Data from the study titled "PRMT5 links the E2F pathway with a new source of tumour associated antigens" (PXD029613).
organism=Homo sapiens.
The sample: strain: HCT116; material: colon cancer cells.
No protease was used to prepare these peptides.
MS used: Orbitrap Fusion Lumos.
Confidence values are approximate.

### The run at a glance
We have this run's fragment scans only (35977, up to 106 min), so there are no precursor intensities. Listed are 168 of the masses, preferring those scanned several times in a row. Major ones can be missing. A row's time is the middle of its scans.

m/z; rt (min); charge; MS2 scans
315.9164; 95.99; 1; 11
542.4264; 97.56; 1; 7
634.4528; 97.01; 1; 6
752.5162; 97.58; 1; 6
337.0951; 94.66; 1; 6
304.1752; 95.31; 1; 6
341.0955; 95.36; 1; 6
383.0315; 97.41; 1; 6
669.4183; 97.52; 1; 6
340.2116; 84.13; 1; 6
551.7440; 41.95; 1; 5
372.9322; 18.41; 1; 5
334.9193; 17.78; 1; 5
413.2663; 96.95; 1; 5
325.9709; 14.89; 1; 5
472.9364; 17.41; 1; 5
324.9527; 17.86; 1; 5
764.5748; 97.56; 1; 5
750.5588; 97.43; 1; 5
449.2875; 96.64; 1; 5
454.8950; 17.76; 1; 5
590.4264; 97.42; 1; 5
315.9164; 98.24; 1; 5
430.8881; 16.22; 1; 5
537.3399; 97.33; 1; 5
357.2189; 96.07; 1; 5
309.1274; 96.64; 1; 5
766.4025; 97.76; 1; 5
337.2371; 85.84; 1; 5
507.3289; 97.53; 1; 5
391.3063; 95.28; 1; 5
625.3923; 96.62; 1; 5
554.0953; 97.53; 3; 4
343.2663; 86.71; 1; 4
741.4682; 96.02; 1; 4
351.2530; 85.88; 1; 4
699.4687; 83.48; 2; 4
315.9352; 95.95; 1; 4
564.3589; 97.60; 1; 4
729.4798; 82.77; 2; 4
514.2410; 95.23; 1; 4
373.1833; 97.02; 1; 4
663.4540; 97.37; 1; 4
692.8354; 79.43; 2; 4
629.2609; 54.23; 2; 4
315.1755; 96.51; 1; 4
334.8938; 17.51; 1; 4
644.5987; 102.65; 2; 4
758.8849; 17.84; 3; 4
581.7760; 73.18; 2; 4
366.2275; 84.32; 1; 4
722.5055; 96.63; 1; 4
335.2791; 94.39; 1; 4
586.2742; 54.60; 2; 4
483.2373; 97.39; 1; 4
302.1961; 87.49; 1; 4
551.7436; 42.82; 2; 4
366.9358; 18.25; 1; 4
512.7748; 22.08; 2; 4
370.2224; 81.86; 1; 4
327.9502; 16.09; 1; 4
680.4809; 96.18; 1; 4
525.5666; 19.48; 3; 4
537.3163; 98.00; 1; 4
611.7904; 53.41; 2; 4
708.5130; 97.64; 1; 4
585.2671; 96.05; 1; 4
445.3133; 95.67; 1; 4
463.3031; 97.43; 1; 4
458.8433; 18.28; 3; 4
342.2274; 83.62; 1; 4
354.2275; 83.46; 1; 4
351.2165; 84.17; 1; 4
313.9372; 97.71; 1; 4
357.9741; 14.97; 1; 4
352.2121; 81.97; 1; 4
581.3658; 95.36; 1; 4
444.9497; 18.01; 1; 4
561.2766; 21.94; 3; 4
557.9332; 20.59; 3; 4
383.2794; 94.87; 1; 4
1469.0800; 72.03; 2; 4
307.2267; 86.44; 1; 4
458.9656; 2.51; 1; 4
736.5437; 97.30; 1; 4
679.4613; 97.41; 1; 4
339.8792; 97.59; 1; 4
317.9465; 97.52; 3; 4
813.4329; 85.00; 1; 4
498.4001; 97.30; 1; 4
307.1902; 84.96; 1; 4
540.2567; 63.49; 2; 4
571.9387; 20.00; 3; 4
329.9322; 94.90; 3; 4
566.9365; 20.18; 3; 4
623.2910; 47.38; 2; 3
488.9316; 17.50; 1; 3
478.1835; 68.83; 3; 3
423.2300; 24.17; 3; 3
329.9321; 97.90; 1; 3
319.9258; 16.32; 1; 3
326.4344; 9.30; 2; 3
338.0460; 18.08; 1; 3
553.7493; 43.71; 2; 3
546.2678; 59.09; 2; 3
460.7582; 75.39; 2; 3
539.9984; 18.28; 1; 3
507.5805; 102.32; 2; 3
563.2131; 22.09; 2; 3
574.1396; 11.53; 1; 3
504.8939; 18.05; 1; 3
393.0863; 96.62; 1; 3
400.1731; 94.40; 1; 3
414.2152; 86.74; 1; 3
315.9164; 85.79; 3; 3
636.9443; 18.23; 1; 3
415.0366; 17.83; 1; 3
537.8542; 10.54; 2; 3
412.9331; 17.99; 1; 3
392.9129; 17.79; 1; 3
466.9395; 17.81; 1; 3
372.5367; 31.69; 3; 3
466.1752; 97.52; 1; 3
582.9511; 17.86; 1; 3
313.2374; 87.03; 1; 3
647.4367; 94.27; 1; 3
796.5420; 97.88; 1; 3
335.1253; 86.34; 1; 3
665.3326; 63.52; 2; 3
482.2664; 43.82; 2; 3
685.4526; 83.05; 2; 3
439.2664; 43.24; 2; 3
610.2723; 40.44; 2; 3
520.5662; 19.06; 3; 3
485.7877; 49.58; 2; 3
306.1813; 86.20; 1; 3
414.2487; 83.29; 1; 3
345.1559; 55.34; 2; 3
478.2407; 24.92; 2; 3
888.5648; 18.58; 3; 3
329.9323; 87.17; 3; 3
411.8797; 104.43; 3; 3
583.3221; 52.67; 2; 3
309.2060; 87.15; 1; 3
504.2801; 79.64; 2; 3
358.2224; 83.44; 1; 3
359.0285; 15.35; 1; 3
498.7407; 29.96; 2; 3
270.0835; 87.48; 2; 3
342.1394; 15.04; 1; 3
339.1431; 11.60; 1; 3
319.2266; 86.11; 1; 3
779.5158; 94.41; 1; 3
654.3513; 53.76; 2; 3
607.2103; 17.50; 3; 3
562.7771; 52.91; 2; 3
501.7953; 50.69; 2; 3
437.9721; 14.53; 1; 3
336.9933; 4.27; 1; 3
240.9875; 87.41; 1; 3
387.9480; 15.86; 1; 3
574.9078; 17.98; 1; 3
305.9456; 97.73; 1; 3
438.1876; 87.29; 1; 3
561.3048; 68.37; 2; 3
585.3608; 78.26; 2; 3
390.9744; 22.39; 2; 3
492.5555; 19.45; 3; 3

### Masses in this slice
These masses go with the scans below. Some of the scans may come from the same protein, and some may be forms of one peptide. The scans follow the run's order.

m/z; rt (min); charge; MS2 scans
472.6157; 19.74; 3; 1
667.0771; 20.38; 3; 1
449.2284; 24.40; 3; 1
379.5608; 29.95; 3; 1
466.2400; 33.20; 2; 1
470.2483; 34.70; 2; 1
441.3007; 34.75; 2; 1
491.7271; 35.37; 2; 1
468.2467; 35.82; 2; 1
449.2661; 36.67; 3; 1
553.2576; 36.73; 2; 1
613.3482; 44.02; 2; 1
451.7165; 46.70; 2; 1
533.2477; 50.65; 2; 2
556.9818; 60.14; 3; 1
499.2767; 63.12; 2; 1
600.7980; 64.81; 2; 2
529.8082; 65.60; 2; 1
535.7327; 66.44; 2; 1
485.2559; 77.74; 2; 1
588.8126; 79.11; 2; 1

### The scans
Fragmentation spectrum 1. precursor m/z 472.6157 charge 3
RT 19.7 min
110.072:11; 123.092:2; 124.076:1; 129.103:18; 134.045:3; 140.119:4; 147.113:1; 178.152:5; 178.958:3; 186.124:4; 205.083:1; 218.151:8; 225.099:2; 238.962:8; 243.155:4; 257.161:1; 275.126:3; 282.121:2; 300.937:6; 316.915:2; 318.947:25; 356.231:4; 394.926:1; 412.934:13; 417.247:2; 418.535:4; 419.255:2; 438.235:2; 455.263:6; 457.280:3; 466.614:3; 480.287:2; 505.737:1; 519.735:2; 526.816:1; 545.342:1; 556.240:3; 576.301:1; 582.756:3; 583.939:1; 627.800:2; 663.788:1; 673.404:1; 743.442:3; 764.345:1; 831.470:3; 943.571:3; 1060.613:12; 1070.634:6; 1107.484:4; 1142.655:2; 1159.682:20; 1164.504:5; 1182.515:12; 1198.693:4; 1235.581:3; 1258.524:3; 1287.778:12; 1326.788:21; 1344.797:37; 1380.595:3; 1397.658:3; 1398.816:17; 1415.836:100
Top hit: AGKVTKSAQKAQKA, 99%
Source protein: Elongation factor 1-alpha 1 (EEF1A1, P68104) (or a close relative)
Peak annotations:
mz,ion
1415.836,p
1344.797,y13
1326.788,b13
1159.682,y11
1287.778,y12
1060.613,y10
218.151,y2
1070.634,b11
356.231,b4
1198.693,b12
743.442,b8
466.614,p-H2O 3+
831.470,y8
457.280,b5
1142.655,y11-NH3
417.247,y4
480.287,y9 2+
257.161,b3
673.404,y6
545.342,y5
526.816,b11-H2O 2+

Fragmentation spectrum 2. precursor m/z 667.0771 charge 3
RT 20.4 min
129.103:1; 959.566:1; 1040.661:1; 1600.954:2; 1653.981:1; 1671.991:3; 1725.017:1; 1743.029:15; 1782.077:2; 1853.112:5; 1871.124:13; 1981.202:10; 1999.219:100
Relative to scan 1, this peptide measures about 583.38 Da heavier. Shifted by that mass: scan 1's b5 to 1040.661 (b11 here), b12 to 1782.077 (b18 here), y11 to 1743.029 (y18 here), y12 to 1871.124 (y19 here).
Top hit: KKAAGAGKVTKSAQKAQKAK, 90%
Source protein: Elongation factor 1-alpha 1 (EEF1A1, P68104) (or a close relative)
Peak annotations:
mz,ion
1999.219,p
1743.029,y18
1871.124,y19
1853.112,b19
1671.991,y17
1600.954,y16
1782.077,b18
959.566,y9
129.103,b2 2+
1653.981,b17
1040.661,b11
1725.017,y18-H2O

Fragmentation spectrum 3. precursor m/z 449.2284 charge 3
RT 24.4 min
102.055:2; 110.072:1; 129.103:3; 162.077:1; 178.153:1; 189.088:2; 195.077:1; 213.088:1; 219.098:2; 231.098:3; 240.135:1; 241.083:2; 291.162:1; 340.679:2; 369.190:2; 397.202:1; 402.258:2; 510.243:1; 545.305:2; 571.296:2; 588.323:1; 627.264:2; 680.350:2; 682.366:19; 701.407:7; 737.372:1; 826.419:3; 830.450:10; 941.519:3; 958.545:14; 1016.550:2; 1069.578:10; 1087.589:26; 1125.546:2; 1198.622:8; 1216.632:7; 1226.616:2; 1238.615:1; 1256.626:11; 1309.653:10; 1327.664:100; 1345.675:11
Top hit: EEEKELGERRA, 99%
Source protein: DNA repair and recombination protein RAD54B (RAD54B, Q9Y620)
Peak annotations:
mz,ion
1087.589,y9
958.545,y8
1345.675,p
1256.626,b10
1069.578,y9-H2O
830.450,y7
1198.622,y10-H2O
701.407,y6
1216.632,y10
941.519,y8-NH3
231.098,a2
241.083,b2-H2O
571.296,y5-NH3
102.055,a1
402.258,y3
627.264,b5-H2O
588.323,y5
1238.615,b10-H2O

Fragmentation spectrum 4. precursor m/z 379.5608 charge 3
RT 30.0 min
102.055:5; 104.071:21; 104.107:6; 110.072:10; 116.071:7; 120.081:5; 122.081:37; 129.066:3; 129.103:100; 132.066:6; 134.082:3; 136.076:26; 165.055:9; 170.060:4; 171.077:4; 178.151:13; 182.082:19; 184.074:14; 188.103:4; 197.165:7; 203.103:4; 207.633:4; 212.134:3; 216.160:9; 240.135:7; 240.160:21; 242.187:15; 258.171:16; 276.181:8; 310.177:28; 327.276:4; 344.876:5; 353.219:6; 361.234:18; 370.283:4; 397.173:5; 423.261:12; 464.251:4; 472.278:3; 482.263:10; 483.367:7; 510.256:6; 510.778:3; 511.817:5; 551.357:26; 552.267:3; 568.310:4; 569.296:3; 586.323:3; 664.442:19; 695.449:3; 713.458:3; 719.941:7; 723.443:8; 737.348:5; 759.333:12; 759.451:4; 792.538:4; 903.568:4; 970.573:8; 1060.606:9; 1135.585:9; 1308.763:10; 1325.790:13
Top hit: NTEKLKLKY, 99%
Source protein: 26S proteasome non-ATPase regulatory subunit 12 (PSMD12, O00232)
Peak annotations:
mz,ion
310.177,y2
136.076,Y immonium
551.357,y4
182.082,y1
664.442,y5
423.261,y3
276.181,y4 2+
483.367,internal-KLKL
511.817,y8 2+
102.055,E immonium
903.568,y7-H2O
188.103,a2
370.283,internal-KLK
568.310,b5-H2O
792.538,y6
212.134,y3 2+
472.278,internal-TEKL
569.296,b5-NH3
586.323,b5

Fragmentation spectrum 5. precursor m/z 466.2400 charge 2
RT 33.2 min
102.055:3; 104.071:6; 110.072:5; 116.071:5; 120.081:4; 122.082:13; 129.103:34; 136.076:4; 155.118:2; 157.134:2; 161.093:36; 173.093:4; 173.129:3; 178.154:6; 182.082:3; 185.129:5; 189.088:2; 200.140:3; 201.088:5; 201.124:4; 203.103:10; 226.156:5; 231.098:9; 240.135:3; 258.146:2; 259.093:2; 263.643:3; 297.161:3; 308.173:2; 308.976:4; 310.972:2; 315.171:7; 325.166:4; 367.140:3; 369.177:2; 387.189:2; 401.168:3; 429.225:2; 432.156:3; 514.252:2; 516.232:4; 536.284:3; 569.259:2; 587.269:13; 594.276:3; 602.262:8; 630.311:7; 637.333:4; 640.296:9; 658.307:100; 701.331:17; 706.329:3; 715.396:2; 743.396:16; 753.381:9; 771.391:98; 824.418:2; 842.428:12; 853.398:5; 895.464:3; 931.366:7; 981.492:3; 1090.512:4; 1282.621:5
Top hit: KEEEAALAA, 99%
Source protein: Periplakin (PPL, O60437)
Peak annotations:
mz,ion
658.307,b6
771.391,b7
161.093,y2
743.396,a7
587.269,b5
842.428,b8
231.098,internal-EE-CO
753.381,b7-H2O
640.296,b6-H2O
630.311,a6
185.129,internal-AL
201.088,internal-EA
516.232,b4
173.093,internal-EA-CO
401.168,internal-EEAA
240.135,b2-H2O
102.055,E immonium
157.134,internal-AL-CO
369.177,b3-H2O
824.418,b8-H2O
387.189,b3
569.259,b5-H2O
259.093,internal-EE
258.146,b2

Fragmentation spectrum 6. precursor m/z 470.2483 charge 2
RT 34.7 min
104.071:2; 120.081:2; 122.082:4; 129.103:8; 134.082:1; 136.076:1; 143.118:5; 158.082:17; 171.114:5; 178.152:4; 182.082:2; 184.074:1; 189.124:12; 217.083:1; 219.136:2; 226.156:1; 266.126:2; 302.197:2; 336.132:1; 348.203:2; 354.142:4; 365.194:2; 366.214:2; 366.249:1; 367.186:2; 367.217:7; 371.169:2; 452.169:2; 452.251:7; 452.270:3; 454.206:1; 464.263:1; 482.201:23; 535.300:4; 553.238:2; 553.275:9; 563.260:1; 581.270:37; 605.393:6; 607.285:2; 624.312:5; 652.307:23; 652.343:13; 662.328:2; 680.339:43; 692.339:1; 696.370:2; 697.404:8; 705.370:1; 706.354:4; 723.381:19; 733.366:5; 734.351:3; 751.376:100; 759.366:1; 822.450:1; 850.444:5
Top hit: SEHQVVAVA, 99%
Source protein: Trans-1,2-dihydrobenzene-1,2-diol dehydrogenase (DHDH, Q9UQ10)
Peak annotations:
mz,ion
751.376,b7
680.339,b6
581.270,b5
482.201,b4
723.381,a7
652.343,a6
189.124,y2
553.275,a5
850.444,b8
733.366,b7-H2O
171.114,y2-H2O
354.142,b3
734.351,b7-NH3
365.194,internal-HQV
266.126,internal-HQ
367.186,b7-H2O 2+
662.328,b6-H2O
464.263,internal-HQVV
563.260,b5-H2O
217.083,b2
454.206,a4
822.450,a8
336.132,b3-H2O

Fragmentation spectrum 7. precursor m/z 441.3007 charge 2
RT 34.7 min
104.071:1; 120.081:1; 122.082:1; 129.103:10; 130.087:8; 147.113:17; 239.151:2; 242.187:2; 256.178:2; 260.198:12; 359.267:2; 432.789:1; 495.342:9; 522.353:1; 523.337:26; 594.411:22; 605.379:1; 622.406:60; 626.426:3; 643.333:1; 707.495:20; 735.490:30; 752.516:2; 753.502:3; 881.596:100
Top hit: VRPVAVLK, 60%; alternatively VRGPIVLK, 25%
Another sequence also explains some of the peaks.
Peak annotations for the leading candidate:
mz,ion
881.596,p
622.406,b6
735.490,b7
523.337,b5
594.411,a6
707.495,a7
147.113,y1
260.198,y2
129.103,y1-H2O
495.342,a5
130.087,y1-NH3
626.426,y6
242.187,y2-H2O
239.151,b2-NH3
359.267,y3
256.178,b2
605.379,b6-NH3
432.789,p-NH3 2+

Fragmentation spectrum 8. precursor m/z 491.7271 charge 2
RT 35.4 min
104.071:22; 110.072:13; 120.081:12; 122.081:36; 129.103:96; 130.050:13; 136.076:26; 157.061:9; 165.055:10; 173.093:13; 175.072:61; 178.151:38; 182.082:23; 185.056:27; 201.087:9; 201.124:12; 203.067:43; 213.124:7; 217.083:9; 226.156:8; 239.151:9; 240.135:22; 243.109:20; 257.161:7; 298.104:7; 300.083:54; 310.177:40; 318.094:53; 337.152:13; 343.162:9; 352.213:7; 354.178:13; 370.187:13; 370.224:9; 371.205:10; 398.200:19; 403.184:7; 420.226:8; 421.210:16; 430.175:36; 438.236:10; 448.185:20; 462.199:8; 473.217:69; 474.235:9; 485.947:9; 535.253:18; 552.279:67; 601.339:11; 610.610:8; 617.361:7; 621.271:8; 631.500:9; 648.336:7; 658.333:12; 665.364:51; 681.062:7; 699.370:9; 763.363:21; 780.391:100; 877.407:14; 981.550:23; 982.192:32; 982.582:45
Top hit: DSDLNQKY, 99%
Source protein: Periplakin (PPL, O60437)
Peak annotations:
mz,ion
780.391,y6
552.279,y4
175.072,a2
300.083,b3-H2O
318.094,b3
665.364,y5
203.067,b2
310.177,y2
185.056,b2-H2O
136.076,Y immonium
182.082,y1
763.363,y6-NH3
243.109,internal-NQ
535.253,y4-NH3
421.210,y3-NH3
371.205,internal-NQK
438.236,y3
343.162,internal-DLN
420.226,y3-H2O
257.161,internal-QK
648.336,y5-NH3

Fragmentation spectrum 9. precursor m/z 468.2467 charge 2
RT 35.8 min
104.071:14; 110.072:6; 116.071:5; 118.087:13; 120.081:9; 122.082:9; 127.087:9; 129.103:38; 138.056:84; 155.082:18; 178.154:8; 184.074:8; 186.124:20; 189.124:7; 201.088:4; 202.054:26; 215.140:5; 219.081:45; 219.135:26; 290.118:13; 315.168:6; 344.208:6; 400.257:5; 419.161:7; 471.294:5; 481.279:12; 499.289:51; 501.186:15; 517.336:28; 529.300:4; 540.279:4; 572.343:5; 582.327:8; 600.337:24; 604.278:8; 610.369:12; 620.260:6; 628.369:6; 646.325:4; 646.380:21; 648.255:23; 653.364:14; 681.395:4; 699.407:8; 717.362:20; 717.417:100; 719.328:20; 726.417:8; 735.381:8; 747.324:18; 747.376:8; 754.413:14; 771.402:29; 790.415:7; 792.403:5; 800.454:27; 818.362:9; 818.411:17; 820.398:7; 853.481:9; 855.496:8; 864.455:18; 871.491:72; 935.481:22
Top hit: AM[Oxidation]AEGKITV, 99%
Source protein: Periplakin (PPL, O60437)
Peak annotations:
mz,ion
717.417,y7
219.081,b2
517.336,y5
800.454,y8-CH4SO
219.135,y2
646.380,y6
717.362,b7
864.455,y8
155.082,b2-CH4SO
818.411,b8
754.413,b8-CH4SO
653.364,b7-CH4SO
118.087,y1
290.118,b3
699.407,y7-H2O
604.278,b6
790.415,a8
419.161,b4
628.369,y6-H2O
315.168,internal-EGK
400.257,internal-GKIT
540.279,b6-CH4SO

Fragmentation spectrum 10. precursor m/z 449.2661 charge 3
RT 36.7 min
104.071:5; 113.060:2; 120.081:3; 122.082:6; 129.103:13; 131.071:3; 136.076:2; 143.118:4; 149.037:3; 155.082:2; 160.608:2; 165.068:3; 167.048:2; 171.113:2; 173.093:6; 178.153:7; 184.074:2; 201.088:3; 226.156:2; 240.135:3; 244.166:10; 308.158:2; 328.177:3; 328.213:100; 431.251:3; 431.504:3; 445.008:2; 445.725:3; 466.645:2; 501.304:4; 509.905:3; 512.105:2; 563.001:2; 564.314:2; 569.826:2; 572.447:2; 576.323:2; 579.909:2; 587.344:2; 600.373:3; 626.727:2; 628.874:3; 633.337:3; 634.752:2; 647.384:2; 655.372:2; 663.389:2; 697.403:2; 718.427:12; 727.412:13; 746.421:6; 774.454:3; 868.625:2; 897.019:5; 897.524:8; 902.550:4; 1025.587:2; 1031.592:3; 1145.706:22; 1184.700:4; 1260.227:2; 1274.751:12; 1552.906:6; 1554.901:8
Top hit: AEIRYLVEKPK, 99%
Source protein: Actin-related protein 10 (ACTR10, Q9NZ32)
Peak annotations:
mz,ion
1145.706,y9
129.103,y1-H2O
1274.751,y10
718.427,a6
244.166,y2
173.093,a2
746.421,b6
501.304,y4
600.373,y5
201.088,b2
628.874,y10-H2O 2+
633.337,b5
226.156,y2-H2O
136.076,Y immonium

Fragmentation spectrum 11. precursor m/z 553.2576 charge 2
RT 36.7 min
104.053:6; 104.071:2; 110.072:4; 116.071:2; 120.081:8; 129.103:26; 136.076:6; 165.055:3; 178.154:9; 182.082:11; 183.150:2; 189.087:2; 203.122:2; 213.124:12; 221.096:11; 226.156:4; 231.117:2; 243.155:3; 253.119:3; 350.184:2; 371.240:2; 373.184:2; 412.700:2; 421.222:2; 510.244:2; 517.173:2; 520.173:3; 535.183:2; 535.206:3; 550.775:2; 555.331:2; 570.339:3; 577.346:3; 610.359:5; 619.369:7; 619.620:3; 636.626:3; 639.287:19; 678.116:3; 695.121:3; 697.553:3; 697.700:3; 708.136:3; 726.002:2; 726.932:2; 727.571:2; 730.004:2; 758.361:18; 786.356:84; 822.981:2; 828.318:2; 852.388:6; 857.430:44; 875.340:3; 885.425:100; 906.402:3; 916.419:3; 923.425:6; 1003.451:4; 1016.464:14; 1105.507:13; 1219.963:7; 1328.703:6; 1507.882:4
Top hit: SERHEFVMA, 99%
Source protein: Cobalamin trafficking protein CblD (MMADHC, Q9H3L0)
Peak annotations:
mz,ion
885.425,b7
786.356,b6
857.430,a7
639.287,b5
758.361,a6
1016.464,b8
1105.507,p
221.096,y2
120.081,F immonium
104.053,M immonium
110.072,H immonium
510.244,b4
203.122,internal-VM-CO
189.087,a2
373.184,b3
231.117,internal-VM

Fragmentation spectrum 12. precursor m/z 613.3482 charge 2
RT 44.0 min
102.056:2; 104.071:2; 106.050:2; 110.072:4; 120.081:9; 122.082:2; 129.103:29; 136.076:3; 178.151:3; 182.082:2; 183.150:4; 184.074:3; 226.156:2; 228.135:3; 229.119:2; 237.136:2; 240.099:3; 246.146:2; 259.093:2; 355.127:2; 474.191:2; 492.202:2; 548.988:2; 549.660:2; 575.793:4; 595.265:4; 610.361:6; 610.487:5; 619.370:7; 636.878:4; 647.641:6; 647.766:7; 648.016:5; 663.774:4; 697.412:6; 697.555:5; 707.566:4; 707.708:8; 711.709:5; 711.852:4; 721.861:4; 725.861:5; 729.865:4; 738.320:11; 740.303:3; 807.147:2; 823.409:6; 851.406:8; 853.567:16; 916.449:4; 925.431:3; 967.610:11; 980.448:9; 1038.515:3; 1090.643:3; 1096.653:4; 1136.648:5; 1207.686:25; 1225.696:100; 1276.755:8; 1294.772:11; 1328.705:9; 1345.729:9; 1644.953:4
Top hit: EENPLKRGLVA, 90%
Source protein: RNA-binding protein 5 (RBM5, P52756)
Peak annotations:
mz,ion
1225.696,p
853.567,y8
967.610,y9
1136.648,b10
1096.653,y10
259.093,b2
102.056,a1
355.127,b3-H2O

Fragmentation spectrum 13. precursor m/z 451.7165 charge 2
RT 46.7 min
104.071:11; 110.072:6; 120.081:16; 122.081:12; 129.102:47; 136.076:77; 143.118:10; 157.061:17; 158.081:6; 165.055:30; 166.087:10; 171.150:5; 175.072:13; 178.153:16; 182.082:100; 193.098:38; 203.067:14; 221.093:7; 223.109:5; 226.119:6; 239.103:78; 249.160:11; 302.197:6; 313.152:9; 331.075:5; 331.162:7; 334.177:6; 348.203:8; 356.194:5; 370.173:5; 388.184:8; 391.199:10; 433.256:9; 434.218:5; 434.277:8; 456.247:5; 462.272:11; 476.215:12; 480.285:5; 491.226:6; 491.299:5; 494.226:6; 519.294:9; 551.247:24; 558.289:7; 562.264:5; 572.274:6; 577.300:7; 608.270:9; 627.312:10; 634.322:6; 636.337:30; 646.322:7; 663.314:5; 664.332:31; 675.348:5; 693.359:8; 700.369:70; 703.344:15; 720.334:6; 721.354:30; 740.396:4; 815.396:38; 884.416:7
Top hit: SDKYGLGY, 99%
Source protein: Serine/threonine-protein kinase PLK1 (PLK1, P53350)
Peak annotations:
mz,ion
182.082,y1
239.103,y2
136.076,Y immonium
700.369,y6
815.396,y7
664.332,b6
721.354,b7
636.337,a6
551.247,b5
703.344,b7-H2O
203.067,b2
175.072,a2
476.215,b4-H2O
462.272,internal-KYGL
391.199,y4-H2O
313.152,b3-H2O
693.359,a7
221.093,y2-H2O
331.162,b3
646.322,b6-H2O
572.274,y5
494.226,b4
334.177,y3-H2O

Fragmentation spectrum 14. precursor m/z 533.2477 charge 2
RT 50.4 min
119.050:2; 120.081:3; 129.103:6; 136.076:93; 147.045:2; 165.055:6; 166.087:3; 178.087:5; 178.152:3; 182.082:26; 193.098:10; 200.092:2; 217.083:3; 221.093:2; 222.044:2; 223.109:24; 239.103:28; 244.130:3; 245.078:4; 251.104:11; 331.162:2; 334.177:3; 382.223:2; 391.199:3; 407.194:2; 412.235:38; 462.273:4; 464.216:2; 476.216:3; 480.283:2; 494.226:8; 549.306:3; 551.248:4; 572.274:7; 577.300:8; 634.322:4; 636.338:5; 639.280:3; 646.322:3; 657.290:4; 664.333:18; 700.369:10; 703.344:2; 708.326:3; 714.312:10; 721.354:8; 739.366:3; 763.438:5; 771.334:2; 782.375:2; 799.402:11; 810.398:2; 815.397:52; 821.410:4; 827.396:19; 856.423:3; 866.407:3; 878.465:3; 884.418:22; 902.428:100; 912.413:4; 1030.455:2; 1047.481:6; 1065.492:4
Relative to scan 13, the neutral mass is about 163.06 Da heavier. The peaks in common include that scan's y1, y2, y5, y6 and y7. Moved by the same mass: that scan's b3 to 494.226 (b4 here), b4 to 657.290 (b5 here), b5 to 714.312 (b6 here), b6 to 827.396 (b7 here), b7 to 884.418 (b8 here).
Top hit: YSDKYGLGY, 99%
Source protein: Serine/threonine-protein kinase PLK1 (PLK1, P53350)
Peak annotations:
mz,ion
902.428,y8
136.076,Y immonium
815.397,y7
239.103,y2
182.082,y1
223.109,a2
884.418,b8
827.396,b7
251.104,b2
799.402,a7
714.312,b6
700.369,y6
494.226,b4
572.274,y5
1065.492,p
657.290,b5
462.273,internal-KYGL
391.199,y4-H2O
639.280,b5-H2O
856.423,a8
866.407,b8-H2O
476.216,b4-H2O
244.130,internal-DK
334.177,y3-H2O
331.162,internal-SDK
464.216,internal-DKYG
221.093,y2-H2O
407.194,internal-DKY

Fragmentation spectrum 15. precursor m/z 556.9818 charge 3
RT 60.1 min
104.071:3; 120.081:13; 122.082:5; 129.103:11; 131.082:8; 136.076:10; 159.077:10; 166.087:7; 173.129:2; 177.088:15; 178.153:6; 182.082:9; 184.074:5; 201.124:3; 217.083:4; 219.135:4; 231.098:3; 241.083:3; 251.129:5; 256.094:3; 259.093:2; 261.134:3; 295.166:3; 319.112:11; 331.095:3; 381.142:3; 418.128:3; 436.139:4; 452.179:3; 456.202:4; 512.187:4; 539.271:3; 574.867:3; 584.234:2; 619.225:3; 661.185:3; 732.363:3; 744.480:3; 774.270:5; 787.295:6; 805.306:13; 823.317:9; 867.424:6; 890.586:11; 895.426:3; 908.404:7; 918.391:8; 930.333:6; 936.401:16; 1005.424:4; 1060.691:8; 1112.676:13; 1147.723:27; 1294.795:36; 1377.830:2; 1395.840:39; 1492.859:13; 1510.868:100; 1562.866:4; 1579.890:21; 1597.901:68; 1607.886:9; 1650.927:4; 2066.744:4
Top hit: ASDTFSGIGKKFGLLK, 90%
Source protein: Adipogenesis regulatory factor (ADIRF, Q15847)
Peak annotations:
mz,ion
1510.868,y14
1597.901,y15
1395.840,y13
1294.795,y12
1147.723,y11
1579.890,y15-H2O
120.081,F immonium
1492.859,y14-H2O
890.586,y8
129.103,y1-H2O
159.077,b2
131.082,a2
1060.691,y10
217.083,internal-DT
256.094,b3-H2O
1377.830,y13-H2O

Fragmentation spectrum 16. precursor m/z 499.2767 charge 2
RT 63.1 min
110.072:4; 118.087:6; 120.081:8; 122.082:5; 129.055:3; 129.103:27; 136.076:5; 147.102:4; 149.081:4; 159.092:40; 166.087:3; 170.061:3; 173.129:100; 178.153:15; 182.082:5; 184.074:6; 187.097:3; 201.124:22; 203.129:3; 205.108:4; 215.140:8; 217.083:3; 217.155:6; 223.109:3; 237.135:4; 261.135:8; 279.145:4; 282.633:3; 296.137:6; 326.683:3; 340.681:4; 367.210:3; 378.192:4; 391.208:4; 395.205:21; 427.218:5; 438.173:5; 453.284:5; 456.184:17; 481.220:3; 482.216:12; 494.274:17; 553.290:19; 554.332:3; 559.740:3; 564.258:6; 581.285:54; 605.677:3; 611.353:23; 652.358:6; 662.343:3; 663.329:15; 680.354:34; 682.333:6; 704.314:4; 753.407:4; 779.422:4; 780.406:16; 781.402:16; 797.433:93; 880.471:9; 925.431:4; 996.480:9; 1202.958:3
Top hit: SLWGTHVVV, 99%
Source protein: Cobalamin trafficking protein CblD (MMADHC, Q9H3L0)
Peak annotations:
mz,ion
173.129,a2
797.433,y7
159.092,W immonium
611.353,y6
201.124,b2
395.205,internal-GTHV
781.402,b7
482.216,internal-WGTH
880.471,b8
217.155,y2
296.137,internal-GTH
118.087,y1
682.333,b6
453.284,y4
753.407,a7
779.422,y7-H2O
110.072,H immonium
237.135,internal-HV
391.208,b7 2+
554.332,y5

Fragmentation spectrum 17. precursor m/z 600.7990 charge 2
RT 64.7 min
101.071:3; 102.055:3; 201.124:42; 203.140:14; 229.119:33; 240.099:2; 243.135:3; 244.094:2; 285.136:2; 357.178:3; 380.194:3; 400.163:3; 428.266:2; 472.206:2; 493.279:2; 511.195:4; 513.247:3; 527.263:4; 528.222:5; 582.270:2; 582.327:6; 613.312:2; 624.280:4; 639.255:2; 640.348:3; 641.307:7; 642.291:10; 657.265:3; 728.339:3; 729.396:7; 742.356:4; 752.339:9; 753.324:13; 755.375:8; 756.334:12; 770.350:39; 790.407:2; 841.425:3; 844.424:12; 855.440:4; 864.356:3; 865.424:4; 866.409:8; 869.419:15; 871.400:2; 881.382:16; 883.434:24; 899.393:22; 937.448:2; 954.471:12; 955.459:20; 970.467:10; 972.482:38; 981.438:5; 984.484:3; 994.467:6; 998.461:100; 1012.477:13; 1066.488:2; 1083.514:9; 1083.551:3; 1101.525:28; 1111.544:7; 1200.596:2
Top hit: VEQDFHLEIA, 99%
Source protein: Twinfilin-2 (TWF2, Q6IBS0)
Peak annotations:
mz,ion
998.461,b8
201.124,a2
972.482,y8
229.119,b2
1101.525,y9
955.459,y8-NH3
869.419,b7
203.140,y2
844.424,y7
954.471,y8-H2O
756.334,b6
970.467,a8
1083.514,y9-H2O
729.396,y6
1111.544,b9
582.327,y5
528.222,internal-QDFH
981.438,b8-NH3
527.263,internal-FHLE
400.163,internal-DFH
1083.551,a9
101.071,Q immonium
841.425,a7
357.178,b3
728.339,a6
102.055,E immonium
513.247,internal-DFHL
380.194,internal-HLE
243.135,internal-LE
472.206,b4
285.136,internal-FH
493.279,internal-HLEI
1200.596,p
244.094,internal-QD

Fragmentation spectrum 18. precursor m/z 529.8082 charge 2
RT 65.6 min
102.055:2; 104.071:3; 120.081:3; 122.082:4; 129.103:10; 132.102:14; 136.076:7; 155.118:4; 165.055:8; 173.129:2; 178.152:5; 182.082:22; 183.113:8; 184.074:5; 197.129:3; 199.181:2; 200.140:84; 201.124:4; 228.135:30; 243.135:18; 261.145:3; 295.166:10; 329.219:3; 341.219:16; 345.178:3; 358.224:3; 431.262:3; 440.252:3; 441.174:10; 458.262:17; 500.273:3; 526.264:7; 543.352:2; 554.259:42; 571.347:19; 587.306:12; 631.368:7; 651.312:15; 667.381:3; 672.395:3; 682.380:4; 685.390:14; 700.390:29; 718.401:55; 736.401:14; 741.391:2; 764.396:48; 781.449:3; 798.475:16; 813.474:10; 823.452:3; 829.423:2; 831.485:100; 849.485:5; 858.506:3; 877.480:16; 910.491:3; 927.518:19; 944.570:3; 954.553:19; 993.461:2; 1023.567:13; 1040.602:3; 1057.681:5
Top hit: NLLSKEIEL, 99%
Source protein: Roquin-2 (RC3H2, Q9HBD1)
Peak annotations:
mz,ion
831.485,y7
200.140,a2
718.401,y6
228.135,b2
700.390,y6-H2O
927.518,b8
243.135,y2-H2O
458.262,internal-LSKE
798.475,b7
341.219,b3
132.102,y1
685.390,b6
813.474,y7-H2O
183.113,internal-LS-H2O
631.368,y5
201.124,internal-LS
781.449,b7-NH3
261.145,y2
345.178,internal-SKE
329.219,internal-LSK
667.381,b6-H2O
944.570,y8
500.273,internal-KEIE
910.491,b8-NH3
102.055,E immonium
173.129,internal-LS-CO

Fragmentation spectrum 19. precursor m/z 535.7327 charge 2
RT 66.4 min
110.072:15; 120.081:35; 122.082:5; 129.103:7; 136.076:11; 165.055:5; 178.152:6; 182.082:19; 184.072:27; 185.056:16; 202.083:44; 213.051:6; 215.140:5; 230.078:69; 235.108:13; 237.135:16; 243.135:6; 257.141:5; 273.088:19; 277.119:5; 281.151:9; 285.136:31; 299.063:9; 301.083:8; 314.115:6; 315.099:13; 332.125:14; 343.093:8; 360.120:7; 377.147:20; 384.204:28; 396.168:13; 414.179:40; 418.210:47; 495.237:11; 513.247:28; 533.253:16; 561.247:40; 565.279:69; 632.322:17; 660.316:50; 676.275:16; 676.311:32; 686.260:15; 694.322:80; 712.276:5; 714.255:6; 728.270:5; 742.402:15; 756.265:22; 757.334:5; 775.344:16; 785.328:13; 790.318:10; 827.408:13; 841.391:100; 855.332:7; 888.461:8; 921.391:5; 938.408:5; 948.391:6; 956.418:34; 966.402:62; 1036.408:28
Top hit: NDFEFHVY, 99%
Source protein: Bridge-like lipid transfer protein family member 1 (BLTP1, Q2LD37)
Peak annotations:
mz,ion
841.391,y6
694.322,y5
565.279,y4
230.078,b2
418.210,y3
202.083,a2
414.179,internal-EFH
561.247,internal-FEFH
120.081,F immonium
956.418,y7
676.311,y5-H2O
285.136,internal-FH
384.204,internal-FHV
513.247,internal-EFHV
377.147,b3
182.082,y1
237.135,internal-HV
110.072,H immonium
396.168,internal-EFH-H2O
136.076,Y immonium
790.318,b6
281.151,y2
360.120,b3-NH3
213.051,b2-NH3
277.119,internal-FE
938.408,y7-H2O
257.141,internal-FH-CO

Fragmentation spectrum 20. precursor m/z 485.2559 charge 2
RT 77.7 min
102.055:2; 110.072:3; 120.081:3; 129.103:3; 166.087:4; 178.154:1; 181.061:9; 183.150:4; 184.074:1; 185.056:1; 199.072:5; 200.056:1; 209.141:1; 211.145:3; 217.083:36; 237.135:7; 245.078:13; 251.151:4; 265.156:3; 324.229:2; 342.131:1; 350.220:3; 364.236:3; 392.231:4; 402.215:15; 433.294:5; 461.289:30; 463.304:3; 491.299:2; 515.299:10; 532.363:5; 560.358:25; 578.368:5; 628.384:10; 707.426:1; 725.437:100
Top hit: DEPLIHVF, 99%
Source protein: Proteasome assembly chaperone 3 (PSMG3, Q9BT73)
Peak annotations:
mz,ion
725.437,y6
217.083,a2
461.289,internal-PLIH
560.358,internal-PLIHV
402.215,y3
245.078,b2
515.299,y4
628.384,y5
237.135,internal-HV
251.151,internal-IH
183.150,internal-PL-CO
166.087,y1
265.156,y2
350.220,internal-IHV
364.236,internal-LIH
211.145,internal-PL
120.081,F immonium
110.072,H immonium
463.304,internal-LIHV
324.229,internal-PLI
102.055,E immonium
209.141,internal-HV-CO
342.131,b3

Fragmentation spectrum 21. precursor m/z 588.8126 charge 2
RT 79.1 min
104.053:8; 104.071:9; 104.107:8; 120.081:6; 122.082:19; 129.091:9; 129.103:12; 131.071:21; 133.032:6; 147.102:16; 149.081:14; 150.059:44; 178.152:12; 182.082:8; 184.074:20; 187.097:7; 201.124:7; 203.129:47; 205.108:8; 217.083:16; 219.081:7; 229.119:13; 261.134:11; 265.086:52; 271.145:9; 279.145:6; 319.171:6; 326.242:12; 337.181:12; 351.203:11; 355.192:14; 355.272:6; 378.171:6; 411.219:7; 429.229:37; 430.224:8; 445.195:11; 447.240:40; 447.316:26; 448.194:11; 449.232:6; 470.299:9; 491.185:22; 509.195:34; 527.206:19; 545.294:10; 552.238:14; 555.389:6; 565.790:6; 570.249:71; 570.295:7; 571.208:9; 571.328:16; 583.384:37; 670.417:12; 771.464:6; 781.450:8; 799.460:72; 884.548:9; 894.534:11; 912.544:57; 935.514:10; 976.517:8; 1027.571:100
Top hit: KLLDISELDM, 99%
Source protein: Negative elongation factor A (NELFA, Q9H3P2)
Peak annotations:
mz,ion
1027.571,b9
799.460,b7
912.544,b8
265.086,y2
150.059,y1
583.384,b5
670.417,b6
445.195,internal-DISE
894.534,b8-H2O
470.299,b4
884.548,a8
781.450,b7-H2O
104.053,M immonium
771.464,a7
378.171,y3
555.389,a5
355.272,b3

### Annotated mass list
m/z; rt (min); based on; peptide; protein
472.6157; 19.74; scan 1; AGKVTKSAQKAQKA; EEF1A1 (or a close relative)
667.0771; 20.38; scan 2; KKAAGAGKVTKSAQKAQKAK; EEF1A1 (or a close relative)
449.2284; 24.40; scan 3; EEEKELGERRA; RAD54B
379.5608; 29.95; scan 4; NTEKLKLKY; PSMD12
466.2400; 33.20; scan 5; KEEEAALAA; PPL
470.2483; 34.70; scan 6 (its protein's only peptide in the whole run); SEHQVVAVA; DHDH (rests on one peptide)
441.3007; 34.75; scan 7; VRPVAVLK (uncertain); -
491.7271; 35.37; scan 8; DSDLNQKY; PPL
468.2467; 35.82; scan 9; AM[Oxidation]AEGKITV; PPL
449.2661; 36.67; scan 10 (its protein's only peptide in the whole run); AEIRYLVEKPK; ACTR10 (rests on one peptide)
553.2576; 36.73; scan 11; SERHEFVMA; MMADHC
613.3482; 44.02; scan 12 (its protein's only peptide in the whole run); EENPLKRGLVA; RBM5 (rests on one peptide)
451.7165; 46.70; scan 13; SDKYGLGY; PLK1
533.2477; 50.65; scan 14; YSDKYGLGY; PLK1
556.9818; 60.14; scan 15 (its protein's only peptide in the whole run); ASDTFSGIGKKFGLLK; ADIRF (rests on one peptide)
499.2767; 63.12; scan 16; SLWGTHVVV; MMADHC
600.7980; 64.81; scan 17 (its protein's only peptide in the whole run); VEQDFHLEIA; TWF2 (rests on one peptide)
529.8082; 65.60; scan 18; NLLSKEIEL; RC3H2
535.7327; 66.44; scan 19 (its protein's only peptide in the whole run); NDFEFHVY; BLTP1 (rests on one peptide)
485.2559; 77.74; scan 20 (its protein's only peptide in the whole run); DEPLIHVF; PSMG3 (rests on one peptide)
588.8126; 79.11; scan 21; KLLDISELDM; NELFA

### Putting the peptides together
- Scans 1 and 2: 2 peptides of Elongation factor 1-alpha 1 (EEF1A1, P68104). These scans cover residues 443-462 of its 462 residues. Each could also come from a close relative.
- Scans 5, 8 and 9: 3 peptides of Periplakin (PPL, O60437). These scans cover residues 340-347, 836-844 and 1106-1114 of its 1756 residues.
- Scans 11 and 16: 2 peptides of Cobalamin trafficking protein CblD (MMADHC, Q9H3L0). These scans cover residues 109-117 and 268-276 of its 296 residues.
- Scans 13 and 14: 2 peptides of Serine/threonine-protein kinase PLK1 (PLK1, P53350). These scans cover residues 417-425 of its 603 residues.